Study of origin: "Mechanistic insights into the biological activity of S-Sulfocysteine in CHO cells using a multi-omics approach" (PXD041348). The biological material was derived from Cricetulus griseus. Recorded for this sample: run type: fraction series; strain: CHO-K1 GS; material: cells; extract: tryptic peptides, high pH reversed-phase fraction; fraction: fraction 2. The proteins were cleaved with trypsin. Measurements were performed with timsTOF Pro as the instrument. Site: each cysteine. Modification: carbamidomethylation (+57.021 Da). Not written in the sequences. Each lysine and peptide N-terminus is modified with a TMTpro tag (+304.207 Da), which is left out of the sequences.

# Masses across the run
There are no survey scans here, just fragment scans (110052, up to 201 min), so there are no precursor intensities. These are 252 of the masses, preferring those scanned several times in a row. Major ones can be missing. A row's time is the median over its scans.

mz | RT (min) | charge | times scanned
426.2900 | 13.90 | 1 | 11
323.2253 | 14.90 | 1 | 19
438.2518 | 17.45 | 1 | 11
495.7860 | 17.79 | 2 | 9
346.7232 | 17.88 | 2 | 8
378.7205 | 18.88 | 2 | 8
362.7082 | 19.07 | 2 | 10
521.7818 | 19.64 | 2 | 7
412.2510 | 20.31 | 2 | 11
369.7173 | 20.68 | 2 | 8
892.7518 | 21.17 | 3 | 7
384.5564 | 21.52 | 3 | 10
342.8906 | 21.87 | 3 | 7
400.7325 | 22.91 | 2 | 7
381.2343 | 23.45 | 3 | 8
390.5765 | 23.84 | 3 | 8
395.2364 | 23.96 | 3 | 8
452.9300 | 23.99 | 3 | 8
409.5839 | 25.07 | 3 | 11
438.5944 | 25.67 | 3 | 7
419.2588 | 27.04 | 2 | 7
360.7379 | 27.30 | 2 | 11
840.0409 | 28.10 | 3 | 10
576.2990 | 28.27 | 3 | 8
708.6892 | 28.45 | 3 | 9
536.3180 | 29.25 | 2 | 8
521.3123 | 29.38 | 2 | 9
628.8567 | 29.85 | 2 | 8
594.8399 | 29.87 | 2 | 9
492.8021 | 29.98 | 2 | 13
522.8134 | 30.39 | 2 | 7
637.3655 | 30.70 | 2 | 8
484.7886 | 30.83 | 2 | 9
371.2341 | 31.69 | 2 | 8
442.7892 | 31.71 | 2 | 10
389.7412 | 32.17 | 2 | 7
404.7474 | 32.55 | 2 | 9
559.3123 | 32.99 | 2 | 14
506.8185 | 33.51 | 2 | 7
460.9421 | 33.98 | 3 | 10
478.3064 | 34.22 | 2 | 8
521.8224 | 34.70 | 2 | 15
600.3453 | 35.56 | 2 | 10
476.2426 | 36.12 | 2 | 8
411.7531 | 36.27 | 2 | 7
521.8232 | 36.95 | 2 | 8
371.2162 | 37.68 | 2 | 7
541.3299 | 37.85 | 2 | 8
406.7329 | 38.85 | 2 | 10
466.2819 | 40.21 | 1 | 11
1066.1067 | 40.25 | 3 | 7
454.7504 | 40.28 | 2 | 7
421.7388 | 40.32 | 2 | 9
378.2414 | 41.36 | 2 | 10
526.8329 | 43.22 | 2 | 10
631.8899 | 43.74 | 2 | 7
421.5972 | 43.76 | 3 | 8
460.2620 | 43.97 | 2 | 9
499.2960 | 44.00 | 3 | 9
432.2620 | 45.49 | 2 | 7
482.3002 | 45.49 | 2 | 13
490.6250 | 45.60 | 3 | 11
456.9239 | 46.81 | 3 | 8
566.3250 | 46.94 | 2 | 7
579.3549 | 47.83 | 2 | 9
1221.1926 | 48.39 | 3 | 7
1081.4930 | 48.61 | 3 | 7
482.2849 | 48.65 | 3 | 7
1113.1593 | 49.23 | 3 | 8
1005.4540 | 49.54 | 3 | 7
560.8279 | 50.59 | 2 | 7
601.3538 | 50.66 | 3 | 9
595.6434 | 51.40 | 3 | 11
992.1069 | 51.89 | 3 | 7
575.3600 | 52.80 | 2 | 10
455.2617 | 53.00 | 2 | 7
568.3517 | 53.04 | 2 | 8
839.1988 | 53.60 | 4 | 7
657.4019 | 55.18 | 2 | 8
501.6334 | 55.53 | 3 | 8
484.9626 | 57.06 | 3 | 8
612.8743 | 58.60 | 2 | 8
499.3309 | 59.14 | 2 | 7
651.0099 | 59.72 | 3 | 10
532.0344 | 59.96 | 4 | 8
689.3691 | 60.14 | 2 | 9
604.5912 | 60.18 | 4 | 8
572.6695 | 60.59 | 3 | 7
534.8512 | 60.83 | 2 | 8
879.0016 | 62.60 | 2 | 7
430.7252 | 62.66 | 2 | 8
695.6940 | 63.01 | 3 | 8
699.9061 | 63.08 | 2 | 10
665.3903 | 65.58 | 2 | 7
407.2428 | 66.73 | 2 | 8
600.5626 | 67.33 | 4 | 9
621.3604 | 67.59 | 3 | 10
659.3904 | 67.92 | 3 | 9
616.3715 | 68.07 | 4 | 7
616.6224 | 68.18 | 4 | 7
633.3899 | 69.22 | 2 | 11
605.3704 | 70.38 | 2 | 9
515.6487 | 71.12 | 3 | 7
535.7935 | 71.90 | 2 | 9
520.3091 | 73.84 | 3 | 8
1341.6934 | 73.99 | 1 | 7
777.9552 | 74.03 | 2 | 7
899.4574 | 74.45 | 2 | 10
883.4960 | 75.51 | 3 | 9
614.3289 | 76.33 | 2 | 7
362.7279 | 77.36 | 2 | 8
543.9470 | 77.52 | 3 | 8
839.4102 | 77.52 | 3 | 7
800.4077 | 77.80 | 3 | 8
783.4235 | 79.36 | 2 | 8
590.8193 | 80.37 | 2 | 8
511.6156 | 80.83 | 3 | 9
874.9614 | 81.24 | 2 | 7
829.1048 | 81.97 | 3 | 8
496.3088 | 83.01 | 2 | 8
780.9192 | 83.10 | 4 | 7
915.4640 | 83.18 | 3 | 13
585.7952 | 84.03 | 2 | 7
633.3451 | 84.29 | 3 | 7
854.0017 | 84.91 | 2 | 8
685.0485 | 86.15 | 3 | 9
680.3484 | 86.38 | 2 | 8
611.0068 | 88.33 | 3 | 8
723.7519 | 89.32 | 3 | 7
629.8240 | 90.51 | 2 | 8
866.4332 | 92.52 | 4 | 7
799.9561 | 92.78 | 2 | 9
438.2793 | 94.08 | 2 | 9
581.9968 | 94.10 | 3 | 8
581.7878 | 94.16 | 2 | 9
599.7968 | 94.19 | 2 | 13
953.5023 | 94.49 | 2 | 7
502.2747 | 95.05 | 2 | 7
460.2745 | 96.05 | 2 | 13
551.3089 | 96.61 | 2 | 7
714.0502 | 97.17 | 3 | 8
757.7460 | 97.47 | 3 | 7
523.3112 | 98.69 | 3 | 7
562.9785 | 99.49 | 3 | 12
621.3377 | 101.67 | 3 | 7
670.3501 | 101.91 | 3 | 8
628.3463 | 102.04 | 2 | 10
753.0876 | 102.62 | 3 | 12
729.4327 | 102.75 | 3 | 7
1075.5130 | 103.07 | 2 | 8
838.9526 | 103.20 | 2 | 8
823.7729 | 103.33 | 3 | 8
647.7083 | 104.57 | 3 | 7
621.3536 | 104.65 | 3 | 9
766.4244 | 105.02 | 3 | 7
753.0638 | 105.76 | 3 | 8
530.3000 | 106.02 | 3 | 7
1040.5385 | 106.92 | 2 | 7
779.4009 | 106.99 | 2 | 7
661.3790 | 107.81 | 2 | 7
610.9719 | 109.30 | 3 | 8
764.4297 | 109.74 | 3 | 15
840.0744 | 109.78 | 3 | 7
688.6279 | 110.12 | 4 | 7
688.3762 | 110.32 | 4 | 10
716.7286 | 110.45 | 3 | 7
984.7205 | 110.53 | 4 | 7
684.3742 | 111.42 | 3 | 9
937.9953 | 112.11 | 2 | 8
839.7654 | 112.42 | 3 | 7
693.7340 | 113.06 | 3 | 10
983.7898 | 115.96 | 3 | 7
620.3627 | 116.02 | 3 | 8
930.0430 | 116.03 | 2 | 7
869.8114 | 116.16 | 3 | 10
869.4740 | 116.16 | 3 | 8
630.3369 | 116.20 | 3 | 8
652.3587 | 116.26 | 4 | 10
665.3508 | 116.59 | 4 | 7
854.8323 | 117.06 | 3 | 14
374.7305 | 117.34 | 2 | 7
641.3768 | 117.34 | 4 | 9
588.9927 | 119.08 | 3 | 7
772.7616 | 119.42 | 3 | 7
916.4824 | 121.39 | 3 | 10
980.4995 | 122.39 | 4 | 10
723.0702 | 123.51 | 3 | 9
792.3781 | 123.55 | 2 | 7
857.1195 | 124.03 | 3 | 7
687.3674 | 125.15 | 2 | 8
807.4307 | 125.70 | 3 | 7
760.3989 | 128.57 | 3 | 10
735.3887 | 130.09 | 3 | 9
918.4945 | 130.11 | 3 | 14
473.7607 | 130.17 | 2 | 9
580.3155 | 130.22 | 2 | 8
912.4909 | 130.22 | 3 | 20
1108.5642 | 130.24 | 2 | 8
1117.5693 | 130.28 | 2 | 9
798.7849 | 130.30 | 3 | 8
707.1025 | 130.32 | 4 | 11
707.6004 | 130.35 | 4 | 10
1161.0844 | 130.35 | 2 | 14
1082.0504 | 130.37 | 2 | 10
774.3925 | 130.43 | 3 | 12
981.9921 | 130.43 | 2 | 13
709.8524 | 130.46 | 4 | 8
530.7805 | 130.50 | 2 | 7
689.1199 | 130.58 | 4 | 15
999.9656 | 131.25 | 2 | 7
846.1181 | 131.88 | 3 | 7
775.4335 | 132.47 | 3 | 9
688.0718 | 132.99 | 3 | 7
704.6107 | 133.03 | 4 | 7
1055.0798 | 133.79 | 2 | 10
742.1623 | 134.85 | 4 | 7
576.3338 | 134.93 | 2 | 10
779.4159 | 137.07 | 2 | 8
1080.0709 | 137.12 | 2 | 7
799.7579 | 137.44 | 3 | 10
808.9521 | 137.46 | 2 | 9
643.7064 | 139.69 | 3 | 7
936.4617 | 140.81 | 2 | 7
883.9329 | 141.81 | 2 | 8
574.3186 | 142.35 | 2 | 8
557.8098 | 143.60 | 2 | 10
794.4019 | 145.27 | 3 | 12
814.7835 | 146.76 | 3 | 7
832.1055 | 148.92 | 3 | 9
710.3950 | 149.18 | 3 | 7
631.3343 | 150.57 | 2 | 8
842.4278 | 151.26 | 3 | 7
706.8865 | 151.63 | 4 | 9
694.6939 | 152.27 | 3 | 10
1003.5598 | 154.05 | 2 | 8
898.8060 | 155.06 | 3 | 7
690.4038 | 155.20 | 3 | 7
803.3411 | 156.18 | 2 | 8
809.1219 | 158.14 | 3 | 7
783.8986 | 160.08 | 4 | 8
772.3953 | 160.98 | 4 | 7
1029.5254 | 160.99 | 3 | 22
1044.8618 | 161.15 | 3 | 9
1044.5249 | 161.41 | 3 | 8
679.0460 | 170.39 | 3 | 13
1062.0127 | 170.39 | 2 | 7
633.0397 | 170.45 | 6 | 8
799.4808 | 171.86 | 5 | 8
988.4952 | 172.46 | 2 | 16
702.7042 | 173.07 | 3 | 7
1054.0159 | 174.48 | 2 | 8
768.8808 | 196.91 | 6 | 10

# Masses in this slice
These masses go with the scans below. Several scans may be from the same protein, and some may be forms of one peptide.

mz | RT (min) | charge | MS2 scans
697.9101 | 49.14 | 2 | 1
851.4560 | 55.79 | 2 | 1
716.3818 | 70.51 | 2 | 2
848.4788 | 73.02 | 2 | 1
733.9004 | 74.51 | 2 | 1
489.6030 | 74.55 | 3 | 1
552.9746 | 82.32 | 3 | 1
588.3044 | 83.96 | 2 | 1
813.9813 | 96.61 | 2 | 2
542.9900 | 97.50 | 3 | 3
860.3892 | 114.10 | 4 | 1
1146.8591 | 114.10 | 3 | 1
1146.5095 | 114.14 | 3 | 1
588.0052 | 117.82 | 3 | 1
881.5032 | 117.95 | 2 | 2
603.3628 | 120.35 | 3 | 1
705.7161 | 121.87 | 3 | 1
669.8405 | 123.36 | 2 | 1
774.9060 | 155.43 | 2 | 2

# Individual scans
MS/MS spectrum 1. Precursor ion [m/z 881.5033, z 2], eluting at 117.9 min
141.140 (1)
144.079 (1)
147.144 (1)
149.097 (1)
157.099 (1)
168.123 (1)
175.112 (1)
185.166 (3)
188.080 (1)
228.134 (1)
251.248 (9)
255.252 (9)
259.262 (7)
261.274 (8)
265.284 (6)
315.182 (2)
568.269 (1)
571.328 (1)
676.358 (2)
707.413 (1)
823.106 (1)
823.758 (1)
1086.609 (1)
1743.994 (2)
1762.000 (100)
Best match: QVVGAVIDEGLTTR
Confidence: about even, 60%
From: LBH domain-containing protein (H671_3g9655, A0A061I9Q3), if the peptide is right
Fragment matches: 676.358: y6, 1762.000: p

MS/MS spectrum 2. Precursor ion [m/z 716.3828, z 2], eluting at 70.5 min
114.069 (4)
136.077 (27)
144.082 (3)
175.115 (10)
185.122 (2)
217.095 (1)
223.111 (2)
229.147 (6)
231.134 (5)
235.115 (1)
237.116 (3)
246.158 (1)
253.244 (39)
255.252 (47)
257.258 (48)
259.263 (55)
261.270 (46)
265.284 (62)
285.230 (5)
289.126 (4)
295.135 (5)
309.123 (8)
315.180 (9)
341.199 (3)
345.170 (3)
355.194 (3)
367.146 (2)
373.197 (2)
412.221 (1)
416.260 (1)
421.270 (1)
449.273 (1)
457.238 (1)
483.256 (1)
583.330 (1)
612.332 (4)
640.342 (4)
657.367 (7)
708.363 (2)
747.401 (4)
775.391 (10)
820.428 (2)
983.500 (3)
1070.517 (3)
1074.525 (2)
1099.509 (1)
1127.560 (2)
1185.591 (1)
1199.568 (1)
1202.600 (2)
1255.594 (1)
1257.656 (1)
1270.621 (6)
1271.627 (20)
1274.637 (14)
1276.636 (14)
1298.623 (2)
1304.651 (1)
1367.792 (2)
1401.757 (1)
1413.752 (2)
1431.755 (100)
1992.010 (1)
Best match: GSYYPGSGIAR
Confidence: highly likely, 90%
From: Vitamin K-dependent protein S (Pros1, A0A8C2LN33)
Fragment matches: 246.158: y2, 416.260: y4, 657.367: y7, 820.428: y8, 983.500: y9, 1070.517: y10, 449.273: b2, 612.332: b3, 775.391: b4, 1257.656: b10, 640.342: y7-NH3, 421.270: a2, 747.401: a4, 1431.755: p, 136.077: Imm-Y

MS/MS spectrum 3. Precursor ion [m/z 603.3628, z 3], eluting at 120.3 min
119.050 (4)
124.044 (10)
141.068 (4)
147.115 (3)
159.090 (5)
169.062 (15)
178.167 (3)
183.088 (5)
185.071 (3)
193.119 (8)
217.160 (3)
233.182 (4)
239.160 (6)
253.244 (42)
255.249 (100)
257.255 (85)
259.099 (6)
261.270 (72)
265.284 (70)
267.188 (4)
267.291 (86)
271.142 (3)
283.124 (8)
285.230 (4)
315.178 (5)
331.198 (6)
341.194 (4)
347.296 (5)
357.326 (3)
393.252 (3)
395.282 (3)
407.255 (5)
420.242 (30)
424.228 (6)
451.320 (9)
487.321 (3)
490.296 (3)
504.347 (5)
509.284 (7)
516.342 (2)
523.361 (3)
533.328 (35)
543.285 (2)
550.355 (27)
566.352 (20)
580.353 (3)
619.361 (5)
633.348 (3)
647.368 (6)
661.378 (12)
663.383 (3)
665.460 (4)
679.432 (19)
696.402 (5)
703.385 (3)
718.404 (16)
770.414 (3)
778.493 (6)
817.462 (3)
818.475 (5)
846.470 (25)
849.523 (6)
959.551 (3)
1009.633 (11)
Best match: DIQGQLAVLDK
Confidence: highly likely, 95%
From: Vitamin K-dependent protein S (Pros1, A0A8C2LN33)
Fragment matches: 451.320: y1, 566.352: y2, 679.432: y3, 778.493: y4, 849.523: y5, 420.242: b1, 533.328: b2, 661.378: b3, 718.404: b4, 846.470: b5, 959.551: b6, 818.475: a5

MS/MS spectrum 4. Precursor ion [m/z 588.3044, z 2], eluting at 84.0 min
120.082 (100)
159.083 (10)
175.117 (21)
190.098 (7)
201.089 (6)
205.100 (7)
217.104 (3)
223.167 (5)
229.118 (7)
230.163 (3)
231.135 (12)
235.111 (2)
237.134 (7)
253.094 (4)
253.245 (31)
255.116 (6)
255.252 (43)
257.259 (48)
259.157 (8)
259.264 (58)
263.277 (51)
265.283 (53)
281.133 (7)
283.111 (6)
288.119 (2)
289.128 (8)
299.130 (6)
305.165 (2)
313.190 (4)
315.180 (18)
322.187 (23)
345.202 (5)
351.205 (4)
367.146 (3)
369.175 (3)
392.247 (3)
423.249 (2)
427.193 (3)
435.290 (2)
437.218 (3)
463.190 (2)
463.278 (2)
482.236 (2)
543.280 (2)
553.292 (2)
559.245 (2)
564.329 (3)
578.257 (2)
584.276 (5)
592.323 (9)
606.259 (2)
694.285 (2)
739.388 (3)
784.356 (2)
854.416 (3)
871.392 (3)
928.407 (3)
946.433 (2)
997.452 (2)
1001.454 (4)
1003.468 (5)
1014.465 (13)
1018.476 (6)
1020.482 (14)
Best match: SAEFDFR
Confidence: more likely than not, 70%
From: Vitamin K-dependent protein S (Pros1, A0A8C2LN33), if the peptide is right
Fragment matches: 175.117: y1, 322.187: y2, 437.218: y3, 584.276: y4, 784.356: y6, 392.247: b1, 463.278: b2, 592.323: b3, 739.388: b4, 854.416: b5, 305.165: y2-NH3, 435.290: a2, 564.329: a3, 120.082: Imm-F

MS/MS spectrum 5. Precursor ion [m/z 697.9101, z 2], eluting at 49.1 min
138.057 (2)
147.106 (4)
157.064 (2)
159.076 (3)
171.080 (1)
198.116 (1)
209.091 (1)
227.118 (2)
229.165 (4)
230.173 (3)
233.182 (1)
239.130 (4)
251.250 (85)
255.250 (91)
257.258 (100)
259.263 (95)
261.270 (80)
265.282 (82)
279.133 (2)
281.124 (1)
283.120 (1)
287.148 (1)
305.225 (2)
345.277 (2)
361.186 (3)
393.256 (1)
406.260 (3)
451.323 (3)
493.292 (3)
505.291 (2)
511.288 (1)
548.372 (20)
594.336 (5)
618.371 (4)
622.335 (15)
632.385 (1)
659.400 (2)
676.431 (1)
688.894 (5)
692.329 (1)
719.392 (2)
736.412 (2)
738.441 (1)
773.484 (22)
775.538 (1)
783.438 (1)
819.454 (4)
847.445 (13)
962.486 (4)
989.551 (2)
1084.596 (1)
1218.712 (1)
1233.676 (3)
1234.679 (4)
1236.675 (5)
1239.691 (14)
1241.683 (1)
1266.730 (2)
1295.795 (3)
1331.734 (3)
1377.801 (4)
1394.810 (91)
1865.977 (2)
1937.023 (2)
Best match: TSEPQPK
Confidence: highly likely, 90%
From: LBH domain-containing protein (H671_3g9655, A0A061I9Q3)
Fragment matches: 451.323: y1, 548.372: y2, 676.431: y3, 773.484: y4, 989.551: y6, 406.260: b1, 493.292: b2, 622.335: b3, 719.392: b4, 847.445: b5, 659.400: y3-NH3, 594.336: a3, 819.454: a5, 688.894: p-H2O++, 1394.810: p

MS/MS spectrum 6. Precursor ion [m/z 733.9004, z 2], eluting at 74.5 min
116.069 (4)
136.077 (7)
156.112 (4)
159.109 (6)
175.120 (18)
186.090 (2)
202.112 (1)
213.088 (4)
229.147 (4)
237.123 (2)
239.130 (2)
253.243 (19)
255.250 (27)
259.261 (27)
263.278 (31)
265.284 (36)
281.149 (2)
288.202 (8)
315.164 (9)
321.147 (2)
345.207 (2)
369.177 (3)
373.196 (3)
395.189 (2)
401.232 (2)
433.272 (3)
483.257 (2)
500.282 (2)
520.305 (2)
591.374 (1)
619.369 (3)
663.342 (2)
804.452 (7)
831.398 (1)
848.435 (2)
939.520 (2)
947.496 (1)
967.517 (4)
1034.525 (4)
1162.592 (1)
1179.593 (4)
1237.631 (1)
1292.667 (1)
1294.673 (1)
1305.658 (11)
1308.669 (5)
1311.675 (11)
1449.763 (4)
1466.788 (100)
Best match: QSVNAYPDLR
Confidence: almost certain, 99%
From: Vitamin K-dependent protein S (Pros1, A0A8C2LN33)
Fragment matches: 175.120: y1, 288.202: y2, 500.282: y4, 663.342: y5, 848.435: y7, 947.496: y8, 1034.525: y9, 433.272: b1, 520.305: b2, 619.369: b3, 804.452: b5, 967.517: b6, 1179.593: b8, 1292.667: b9, 483.257: y4-NH3, 831.398: y7-NH3, 591.374: a3, 939.520: a6, 1466.788: p, 136.077: Imm-Y

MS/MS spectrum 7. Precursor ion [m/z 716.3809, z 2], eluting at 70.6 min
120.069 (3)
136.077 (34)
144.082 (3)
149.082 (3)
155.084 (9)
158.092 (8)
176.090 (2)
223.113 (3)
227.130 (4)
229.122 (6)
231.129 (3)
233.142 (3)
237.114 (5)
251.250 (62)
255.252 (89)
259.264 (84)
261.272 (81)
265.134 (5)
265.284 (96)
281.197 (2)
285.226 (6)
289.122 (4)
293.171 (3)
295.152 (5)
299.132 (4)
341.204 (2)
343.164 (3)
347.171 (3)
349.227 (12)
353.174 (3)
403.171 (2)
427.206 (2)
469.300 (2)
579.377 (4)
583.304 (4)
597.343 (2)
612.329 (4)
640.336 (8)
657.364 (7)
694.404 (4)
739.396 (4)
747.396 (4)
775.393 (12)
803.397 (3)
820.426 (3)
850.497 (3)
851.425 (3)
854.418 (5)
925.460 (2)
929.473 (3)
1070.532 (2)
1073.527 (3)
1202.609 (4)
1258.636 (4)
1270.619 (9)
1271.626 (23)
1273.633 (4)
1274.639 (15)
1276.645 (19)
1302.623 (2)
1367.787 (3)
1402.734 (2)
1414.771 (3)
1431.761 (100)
The same precursor as scan 2 and at about the same time. The peaks in common include scan 2's b3, b4, y7, y8 and y10.
Best match: GSYYPGSGIAR
Confidence: highly likely, 90%
From: Vitamin K-dependent protein S (Pros1, A0A8C2LN33)
Fragment matches: 657.364: y7, 820.426: y8, 1070.532: y10, 612.329: b3, 775.393: b4, 929.473: b6, 1073.527: b8, 158.092: y1-NH3, 640.336: y7-NH3, 803.397: y8-NH3, 747.396: a4, 1431.761: p, 136.077: Imm-Y

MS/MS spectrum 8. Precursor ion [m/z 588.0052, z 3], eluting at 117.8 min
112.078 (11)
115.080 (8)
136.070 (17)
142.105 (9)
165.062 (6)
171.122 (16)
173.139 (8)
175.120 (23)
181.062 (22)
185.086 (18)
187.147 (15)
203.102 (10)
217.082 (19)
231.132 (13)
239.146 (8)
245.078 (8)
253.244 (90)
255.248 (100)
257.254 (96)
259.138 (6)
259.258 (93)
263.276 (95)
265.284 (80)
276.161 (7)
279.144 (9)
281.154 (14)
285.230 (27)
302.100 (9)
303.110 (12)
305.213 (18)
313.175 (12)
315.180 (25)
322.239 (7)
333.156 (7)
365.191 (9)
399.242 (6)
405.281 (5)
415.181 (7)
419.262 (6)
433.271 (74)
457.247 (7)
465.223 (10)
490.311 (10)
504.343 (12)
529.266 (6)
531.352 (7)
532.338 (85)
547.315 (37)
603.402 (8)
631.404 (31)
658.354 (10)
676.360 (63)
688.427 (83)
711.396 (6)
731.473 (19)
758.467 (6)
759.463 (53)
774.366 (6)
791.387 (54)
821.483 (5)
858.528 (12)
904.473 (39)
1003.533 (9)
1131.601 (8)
Best match: QVVGAVIDEGLTTR
Confidence: almost certain, 99%
From: LBH domain-containing protein (H671_3g9655, A0A061I9Q3)
Fragment matches: 175.120: y1, 276.161: y2, 547.315: y5, 676.360: y6, 791.387: y7, 904.473: y8, 1003.533: y9, 1131.601: y11, 433.271: b1, 532.338: b2, 631.404: b3, 688.427: b4, 759.463: b5, 858.528: b6, 259.138: y2-NH3, 658.354: y6-H2O, 774.366: y7-NH3, 405.281: a1, 504.343: a2, 603.402: a3, 731.473: a5, 415.181: internal-IDEG, 305.213: whole tag

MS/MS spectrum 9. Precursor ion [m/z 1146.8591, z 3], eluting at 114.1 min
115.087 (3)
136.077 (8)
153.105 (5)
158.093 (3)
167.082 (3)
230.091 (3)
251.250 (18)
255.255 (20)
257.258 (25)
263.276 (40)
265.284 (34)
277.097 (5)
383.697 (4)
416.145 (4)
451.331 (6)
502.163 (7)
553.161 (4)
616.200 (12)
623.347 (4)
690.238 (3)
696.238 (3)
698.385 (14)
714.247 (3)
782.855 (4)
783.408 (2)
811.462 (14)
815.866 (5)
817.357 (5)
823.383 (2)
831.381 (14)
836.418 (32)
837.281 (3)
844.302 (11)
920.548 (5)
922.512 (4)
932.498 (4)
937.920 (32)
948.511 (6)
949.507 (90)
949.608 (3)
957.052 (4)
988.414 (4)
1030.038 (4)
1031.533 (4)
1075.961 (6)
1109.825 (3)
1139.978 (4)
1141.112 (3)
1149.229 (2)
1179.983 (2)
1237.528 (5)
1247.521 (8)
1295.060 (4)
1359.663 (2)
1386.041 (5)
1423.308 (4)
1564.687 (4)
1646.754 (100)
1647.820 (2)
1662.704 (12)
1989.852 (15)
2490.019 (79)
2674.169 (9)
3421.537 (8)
Best match: SCVNAIPDQCDPMPCNEDGYLSCK
Confidence: highly likely, 90%
From: Vitamin K-dependent protein S (Pros1, A0A8C2LN33)
Fragment matches: 698.385: y3, 811.462: y4, 1031.533: y6, 1646.754: y11, 937.920: y13++, 1989.852: y14, 2490.019: y18, 2674.169: y20, 836.418: b5, 949.507: b6, 1564.687: b11, 623.347: a3, 616.200: internal-PDQCD, 136.077: Imm-Y

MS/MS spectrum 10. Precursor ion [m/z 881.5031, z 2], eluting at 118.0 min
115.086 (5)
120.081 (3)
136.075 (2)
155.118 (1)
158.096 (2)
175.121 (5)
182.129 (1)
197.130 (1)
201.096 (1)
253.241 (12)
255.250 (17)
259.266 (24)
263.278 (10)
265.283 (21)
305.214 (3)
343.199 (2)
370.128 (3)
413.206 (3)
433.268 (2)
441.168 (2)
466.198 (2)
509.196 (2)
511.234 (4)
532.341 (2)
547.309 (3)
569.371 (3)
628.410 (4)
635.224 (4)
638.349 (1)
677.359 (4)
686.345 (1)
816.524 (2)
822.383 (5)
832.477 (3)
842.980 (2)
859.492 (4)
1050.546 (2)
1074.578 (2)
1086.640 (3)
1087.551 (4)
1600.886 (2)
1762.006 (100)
The same neutral mass as scan 8, in a different charge state and at about the same time. The peaks in common include that scan's b1, b2, y1 and y5.
Best match: QVVGAVIDEGLTTR
Confidence: highly likely, 90%
From: LBH domain-containing protein (H671_3g9655, A0A061I9Q3)
Fragment matches: 175.121: y1, 547.309: y5, 1074.578: y10, 433.268: b1, 532.341: b2, 1086.640: b8, 1762.006: p, 305.214: whole tag

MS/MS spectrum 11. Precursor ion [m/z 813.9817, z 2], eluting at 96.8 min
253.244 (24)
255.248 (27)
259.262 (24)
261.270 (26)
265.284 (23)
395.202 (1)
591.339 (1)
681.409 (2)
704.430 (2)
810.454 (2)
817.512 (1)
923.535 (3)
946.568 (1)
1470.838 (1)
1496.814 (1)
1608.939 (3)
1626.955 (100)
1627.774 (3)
Best match: ANTLLEETK
Confidence: highly likely, 90%
From: Vitamin K-dependent protein S (Pros1, A0A8C2LN33)
Fragment matches: 681.409: y3, 810.454: y4, 923.535: y5, 591.339: b3, 704.430: b4, 817.512: b5, 946.568: b6, 1626.955: p

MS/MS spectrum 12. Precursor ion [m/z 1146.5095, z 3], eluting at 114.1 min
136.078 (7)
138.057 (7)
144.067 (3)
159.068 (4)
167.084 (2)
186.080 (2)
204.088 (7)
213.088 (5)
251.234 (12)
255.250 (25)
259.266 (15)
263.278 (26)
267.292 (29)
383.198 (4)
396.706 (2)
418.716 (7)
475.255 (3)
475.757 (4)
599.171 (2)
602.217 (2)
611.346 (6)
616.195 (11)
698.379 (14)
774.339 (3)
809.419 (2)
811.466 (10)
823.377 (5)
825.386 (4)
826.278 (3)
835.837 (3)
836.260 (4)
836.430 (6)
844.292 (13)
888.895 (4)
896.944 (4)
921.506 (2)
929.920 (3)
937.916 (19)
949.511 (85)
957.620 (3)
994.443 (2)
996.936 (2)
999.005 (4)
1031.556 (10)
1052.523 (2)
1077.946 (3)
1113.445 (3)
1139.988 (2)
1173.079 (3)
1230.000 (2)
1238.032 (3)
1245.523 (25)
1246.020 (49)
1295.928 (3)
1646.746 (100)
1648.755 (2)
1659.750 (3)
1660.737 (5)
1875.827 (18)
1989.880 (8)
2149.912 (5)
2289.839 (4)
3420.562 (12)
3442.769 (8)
Best match: SCVNAIPDQ(-17.03)CDPM(+15.99)PCNEDGYLSCK
Confidence: less likely, 35%
From: Vitamin K-dependent protein S (Pros1, A0A8C2LN33), if the peptide is right
Fragment matches: 611.346: y2, 698.379: y3, 811.466: y4, 1031.556: y6, 1646.746: y11, 836.430: b5, 949.511: b6, 888.895: y12-NH3++, 994.443: y14-H2O++, 136.078: Imm-Y

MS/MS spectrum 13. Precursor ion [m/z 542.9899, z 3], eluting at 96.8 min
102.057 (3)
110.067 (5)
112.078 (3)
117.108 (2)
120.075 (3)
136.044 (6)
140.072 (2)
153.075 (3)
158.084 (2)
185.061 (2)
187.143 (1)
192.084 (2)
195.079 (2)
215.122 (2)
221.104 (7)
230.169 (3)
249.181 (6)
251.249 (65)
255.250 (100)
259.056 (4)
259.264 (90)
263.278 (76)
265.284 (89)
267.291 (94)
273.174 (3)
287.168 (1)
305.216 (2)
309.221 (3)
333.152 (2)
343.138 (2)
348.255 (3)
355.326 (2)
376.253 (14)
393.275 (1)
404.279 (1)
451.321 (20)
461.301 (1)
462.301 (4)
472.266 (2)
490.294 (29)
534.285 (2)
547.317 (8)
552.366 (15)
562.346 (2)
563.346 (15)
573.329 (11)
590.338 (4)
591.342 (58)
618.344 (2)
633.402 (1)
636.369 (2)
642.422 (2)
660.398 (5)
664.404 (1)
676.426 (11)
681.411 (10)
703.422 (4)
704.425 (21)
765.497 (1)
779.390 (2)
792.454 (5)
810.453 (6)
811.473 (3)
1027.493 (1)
Same neutral mass as scan 11, in a different charge state and at about the same time. Shared peaks include that scan's b3, b4, y3 and y4.
Best match: ANTLLEETK
Confidence: almost certain, 99%
From: Vitamin K-dependent protein S (Pros1, A0A8C2LN33)
Fragment matches: 451.321: y1, 552.366: y2, 681.411: y3, 810.453: y4, 376.253: b1, 490.294: b2, 591.342: b3, 704.425: b4, 573.329: b3-H2O, 348.255: a1, 462.301: a2, 563.346: a3, 305.216: whole tag

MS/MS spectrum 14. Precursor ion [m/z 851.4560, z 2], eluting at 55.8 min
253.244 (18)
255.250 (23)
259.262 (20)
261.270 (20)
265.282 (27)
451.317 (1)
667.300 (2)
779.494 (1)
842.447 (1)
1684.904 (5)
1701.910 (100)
Best match: CSDQQSQLK
Confidence: more likely than not, 80%
From: Vitamin K-dependent protein S (Pros1, A0A8C2LN33), if the peptide is right
Fragment matches: 451.317: y1, 779.494: y4, 667.300: b3, 842.447: p-H2O++, 1701.910: p

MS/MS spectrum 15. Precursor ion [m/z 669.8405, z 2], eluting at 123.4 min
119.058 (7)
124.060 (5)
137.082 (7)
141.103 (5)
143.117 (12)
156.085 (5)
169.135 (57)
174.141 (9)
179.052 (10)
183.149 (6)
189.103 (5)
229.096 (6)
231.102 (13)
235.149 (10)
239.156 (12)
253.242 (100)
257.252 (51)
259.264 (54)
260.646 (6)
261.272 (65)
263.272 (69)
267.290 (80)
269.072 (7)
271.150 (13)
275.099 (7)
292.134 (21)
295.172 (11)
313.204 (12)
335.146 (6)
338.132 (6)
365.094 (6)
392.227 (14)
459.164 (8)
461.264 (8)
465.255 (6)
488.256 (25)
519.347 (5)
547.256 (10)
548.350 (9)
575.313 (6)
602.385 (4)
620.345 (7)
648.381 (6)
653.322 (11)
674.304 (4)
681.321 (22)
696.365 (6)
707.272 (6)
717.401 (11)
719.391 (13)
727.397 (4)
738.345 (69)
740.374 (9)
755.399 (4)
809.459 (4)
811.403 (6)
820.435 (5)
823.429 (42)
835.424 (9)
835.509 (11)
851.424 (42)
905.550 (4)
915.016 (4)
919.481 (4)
Best match: SCEGIPVCL
Confidence: highly likely, 95%
From: Vitamin K-dependent protein S (Pros1, A0A8C2LN33)
Fragment matches: 292.134: y2, 488.256: y4, 681.321: b3, 738.345: b4, 851.424: b5, 653.322: a3, 823.429: a5

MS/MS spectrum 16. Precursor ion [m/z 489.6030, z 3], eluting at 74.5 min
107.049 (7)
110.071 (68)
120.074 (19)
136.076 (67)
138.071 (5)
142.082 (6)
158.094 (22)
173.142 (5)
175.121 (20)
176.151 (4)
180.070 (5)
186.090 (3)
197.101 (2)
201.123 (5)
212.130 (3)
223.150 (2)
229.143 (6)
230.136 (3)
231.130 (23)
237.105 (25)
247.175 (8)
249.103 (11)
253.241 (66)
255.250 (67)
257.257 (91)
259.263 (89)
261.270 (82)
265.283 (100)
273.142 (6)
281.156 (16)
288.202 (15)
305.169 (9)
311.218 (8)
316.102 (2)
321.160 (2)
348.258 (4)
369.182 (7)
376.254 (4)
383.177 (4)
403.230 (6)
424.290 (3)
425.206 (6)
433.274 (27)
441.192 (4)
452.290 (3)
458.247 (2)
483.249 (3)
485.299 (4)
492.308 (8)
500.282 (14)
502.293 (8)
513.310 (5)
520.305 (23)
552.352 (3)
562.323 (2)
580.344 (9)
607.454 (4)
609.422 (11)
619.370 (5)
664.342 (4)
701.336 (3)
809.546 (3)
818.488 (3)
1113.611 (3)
Same neutral mass as scan 6, in a different charge state and at about the same time. Recurring here: that scan's b1, b2, b3, y1, y2 and y4.
Best match: QSVNAYPDLR
Confidence: almost certain, 99%
From: Vitamin K-dependent protein S (Pros1, A0A8C2LN33)
Fragment matches: 175.121: y1, 288.202: y2, 403.230: y3, 500.282: y4, 433.274: b1, 520.305: b2, 619.370: b3, 158.094: y1-NH3, 483.249: y4-NH3, 502.293: b2-H2O, 492.308: a2, 136.076: Imm-Y

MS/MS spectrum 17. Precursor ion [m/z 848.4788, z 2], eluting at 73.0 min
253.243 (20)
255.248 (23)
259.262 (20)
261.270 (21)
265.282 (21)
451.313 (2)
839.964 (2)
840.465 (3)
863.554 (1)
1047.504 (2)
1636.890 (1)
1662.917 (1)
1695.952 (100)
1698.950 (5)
Best match: NNGGGEVDVVK
Confidence: highly likely, 90%
From: N-myc (and STAT) interactor (Nmi, G3IL73)
Fragment matches: 451.313: y1, 863.554: y5, 1047.504: b8, 839.964: p-NH3++, 1695.952: p, 840.465: p-NH3++ iso1

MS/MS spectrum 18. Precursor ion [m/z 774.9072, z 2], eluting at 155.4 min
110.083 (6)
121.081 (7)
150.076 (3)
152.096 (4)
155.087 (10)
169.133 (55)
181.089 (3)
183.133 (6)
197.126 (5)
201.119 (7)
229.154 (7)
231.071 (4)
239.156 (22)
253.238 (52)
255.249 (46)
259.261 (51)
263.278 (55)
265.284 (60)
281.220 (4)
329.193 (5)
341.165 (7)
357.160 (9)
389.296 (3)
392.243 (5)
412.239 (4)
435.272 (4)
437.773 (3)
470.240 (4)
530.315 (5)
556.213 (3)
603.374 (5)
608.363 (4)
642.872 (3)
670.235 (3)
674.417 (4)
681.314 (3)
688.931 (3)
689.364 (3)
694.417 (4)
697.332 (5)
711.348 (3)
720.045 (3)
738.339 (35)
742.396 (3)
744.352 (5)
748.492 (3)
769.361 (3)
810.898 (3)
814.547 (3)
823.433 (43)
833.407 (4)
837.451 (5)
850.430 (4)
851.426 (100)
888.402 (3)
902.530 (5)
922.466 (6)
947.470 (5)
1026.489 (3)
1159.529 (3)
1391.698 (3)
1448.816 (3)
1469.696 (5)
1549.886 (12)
Relative to scan 15, the neutral mass is about 210.13 Da heavier. The peaks in common include that scan's b3, b4 and b5.
Best match: SCEGIPVCLPL
Confidence: highly likely, 95%
From: Vitamin K-dependent protein S (Pros1, A0A8C2LN33)
Fragment matches: 229.154: y2, 392.243: b1, 681.314: b3, 738.339: b4, 851.426: b5, 833.407: b5-H2O, 823.433: a5, 357.160: internal-PVC, 470.240: internal-IPVC

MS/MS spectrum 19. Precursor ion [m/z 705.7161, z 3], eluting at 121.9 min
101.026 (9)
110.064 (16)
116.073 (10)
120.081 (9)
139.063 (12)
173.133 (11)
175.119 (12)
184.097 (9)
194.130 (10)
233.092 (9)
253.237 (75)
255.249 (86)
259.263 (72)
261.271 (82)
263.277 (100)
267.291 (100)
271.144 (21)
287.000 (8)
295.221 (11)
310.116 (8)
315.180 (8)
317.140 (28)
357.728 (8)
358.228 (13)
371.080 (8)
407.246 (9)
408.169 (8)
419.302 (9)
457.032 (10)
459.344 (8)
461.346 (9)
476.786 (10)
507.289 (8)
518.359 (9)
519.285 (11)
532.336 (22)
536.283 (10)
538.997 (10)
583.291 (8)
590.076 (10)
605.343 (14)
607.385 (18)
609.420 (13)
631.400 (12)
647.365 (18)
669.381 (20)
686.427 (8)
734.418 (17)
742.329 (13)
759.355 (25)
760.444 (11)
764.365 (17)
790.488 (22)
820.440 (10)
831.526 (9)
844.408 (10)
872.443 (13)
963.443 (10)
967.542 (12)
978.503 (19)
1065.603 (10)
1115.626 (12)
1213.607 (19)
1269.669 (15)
Best match: INVTGIPDELPEEQTR
Confidence: highly likely, 90%
From: N-myc (and STAT) interactor (Nmi, G3IL73)
Fragment matches: 175.119: y1, 759.355: y6, 872.443: y7, 532.336: b2, 631.400: b3, 742.329: y6-NH3

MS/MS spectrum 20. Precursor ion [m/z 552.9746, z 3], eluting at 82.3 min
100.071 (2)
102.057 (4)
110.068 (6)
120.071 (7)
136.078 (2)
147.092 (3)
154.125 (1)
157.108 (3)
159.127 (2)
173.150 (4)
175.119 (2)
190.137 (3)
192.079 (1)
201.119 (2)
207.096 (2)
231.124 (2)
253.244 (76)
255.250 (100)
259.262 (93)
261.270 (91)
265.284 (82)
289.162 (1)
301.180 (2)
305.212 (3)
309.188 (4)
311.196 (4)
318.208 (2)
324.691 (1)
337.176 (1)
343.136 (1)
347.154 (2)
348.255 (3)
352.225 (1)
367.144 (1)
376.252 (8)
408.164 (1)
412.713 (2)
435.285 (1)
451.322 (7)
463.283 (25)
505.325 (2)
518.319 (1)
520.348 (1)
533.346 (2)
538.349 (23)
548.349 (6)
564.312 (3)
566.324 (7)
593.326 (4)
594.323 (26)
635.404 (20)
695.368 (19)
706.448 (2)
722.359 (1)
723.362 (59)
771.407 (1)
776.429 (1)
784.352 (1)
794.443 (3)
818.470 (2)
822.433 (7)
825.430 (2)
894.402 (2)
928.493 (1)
Best match: ASMEVEAPSK
Confidence: almost certain, 99%
From: LBH domain-containing protein (H671_3g9655, A0A061I9Q3)
Fragment matches: 451.322: y1, 538.349: y2, 635.404: y3, 318.208: y3++, 706.448: y4, 376.252: b1, 463.283: b2, 594.323: b3, 723.362: b4, 822.433: b5, 520.348: y2-H2O, 818.470: y5-NH3, 348.255: a1, 435.285: a2, 566.324: a3, 695.368: a4, 794.443: a5, 305.212: whole tag

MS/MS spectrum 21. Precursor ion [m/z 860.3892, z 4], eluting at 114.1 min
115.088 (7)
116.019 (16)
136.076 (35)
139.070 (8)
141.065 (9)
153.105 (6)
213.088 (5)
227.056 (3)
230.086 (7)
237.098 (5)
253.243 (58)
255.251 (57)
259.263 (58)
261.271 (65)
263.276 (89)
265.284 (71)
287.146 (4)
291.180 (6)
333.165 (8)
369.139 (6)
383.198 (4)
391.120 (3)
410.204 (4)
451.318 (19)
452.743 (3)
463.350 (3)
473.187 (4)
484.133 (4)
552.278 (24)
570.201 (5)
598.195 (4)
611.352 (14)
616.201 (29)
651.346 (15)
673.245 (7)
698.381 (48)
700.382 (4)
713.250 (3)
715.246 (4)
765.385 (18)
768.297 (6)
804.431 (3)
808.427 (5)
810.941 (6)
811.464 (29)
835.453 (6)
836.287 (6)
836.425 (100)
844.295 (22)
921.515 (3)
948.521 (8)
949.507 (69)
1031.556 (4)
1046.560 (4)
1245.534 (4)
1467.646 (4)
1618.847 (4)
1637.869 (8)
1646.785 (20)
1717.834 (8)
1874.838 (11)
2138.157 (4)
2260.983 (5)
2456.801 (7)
The same neutral mass as scan 9, at another charge and at about the same time. Recurring here: that scan's b5, b6, y3, y4 and y6.
Best match: SCVNAIPDQCDPMPCNEDGYLSCK
Confidence: almost certain, 99%
From: Vitamin K-dependent protein S (Pros1, A0A8C2LN33)
Fragment matches: 451.318: y1, 611.352: y2, 698.381: y3, 811.464: y4, 1031.556: y6, 1874.838: y13, 1245.534: y18++, 552.278: b2, 651.346: b3, 765.385: b4, 836.425: b5, 949.507: b6, 1046.560: b7, 808.427: a5, 921.515: a6, 616.201: internal-PDQCD, 713.250: internal-PDQCDP, 136.076: Imm-Y

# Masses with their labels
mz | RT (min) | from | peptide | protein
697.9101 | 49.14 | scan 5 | TSEPQPK | LBH domain-containing protein (A0A061I9Q3)
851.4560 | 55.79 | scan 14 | CSDQQSQLK (uncertain) | Pros1, if the peptide is right
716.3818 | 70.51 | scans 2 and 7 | GSYYPGSGIAR | Pros1
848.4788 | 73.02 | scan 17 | NNGGGEVDVVK | Nmi
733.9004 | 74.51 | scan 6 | QSVNAYPDLR | Pros1
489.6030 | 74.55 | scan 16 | QSVNAYPDLR | Pros1
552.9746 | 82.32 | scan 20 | ASMEVEAPSK | LBH domain-containing protein (A0A061I9Q3)
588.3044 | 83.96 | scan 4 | SAEFDFR (uncertain) | Pros1, if the peptide is right
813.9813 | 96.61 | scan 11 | ANTLLEETK | Pros1
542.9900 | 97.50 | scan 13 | ANTLLEETK | Pros1
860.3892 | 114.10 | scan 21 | SCVNAIPDQCDPMPCNEDGYLSCK | Pros1
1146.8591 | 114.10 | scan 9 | SCVNAIPDQCDPMPCNEDGYLSCK | Pros1
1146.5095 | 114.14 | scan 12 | SCVNAIPDQ(-17.03)CDPM(+15.99)PCNEDGYLSCK (only a guess) | Pros1, if the peptide is right
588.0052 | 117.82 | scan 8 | QVVGAVIDEGLTTR | LBH domain-containing protein (A0A061I9Q3)
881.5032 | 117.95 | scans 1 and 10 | QVVGAVIDEGLTTR | LBH domain-containing protein (A0A061I9Q3)
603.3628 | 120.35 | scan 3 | DIQGQLAVLDK | Pros1
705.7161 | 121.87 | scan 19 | INVTGIPDELPEEQTR | Nmi
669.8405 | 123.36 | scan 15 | SCEGIPVCL | Pros1
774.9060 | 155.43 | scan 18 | SCEGIPVCLPL | Pros1

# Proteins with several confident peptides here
- Scans 2, 3, 6, 7, 9, 11, 13, 15, 16, 18 and 21: 7 peptides of Vitamin K-dependent protein S (Pros1, A0A8C2LN33). These scans cover residues 42-50, 102-135, 281-291, 482-492 and 598-608 of its 675 residues. Scans 4, 12 and 14 may belong here too.
- Scans 5, 8, 10 and 20: 3 peptides of LBH domain-containing protein (H671_3g9655, A0A061I9Q3). These scans cover residues 214-227, 263-272 and 276-282 of its 302 residues. Scan 1 may belong here too.
- Scans 17 and 19: 2 peptides of N-myc (and STAT) interactor (Nmi, G3IL73). These scans cover residues 155-170 and 280-290 of its 303 residues.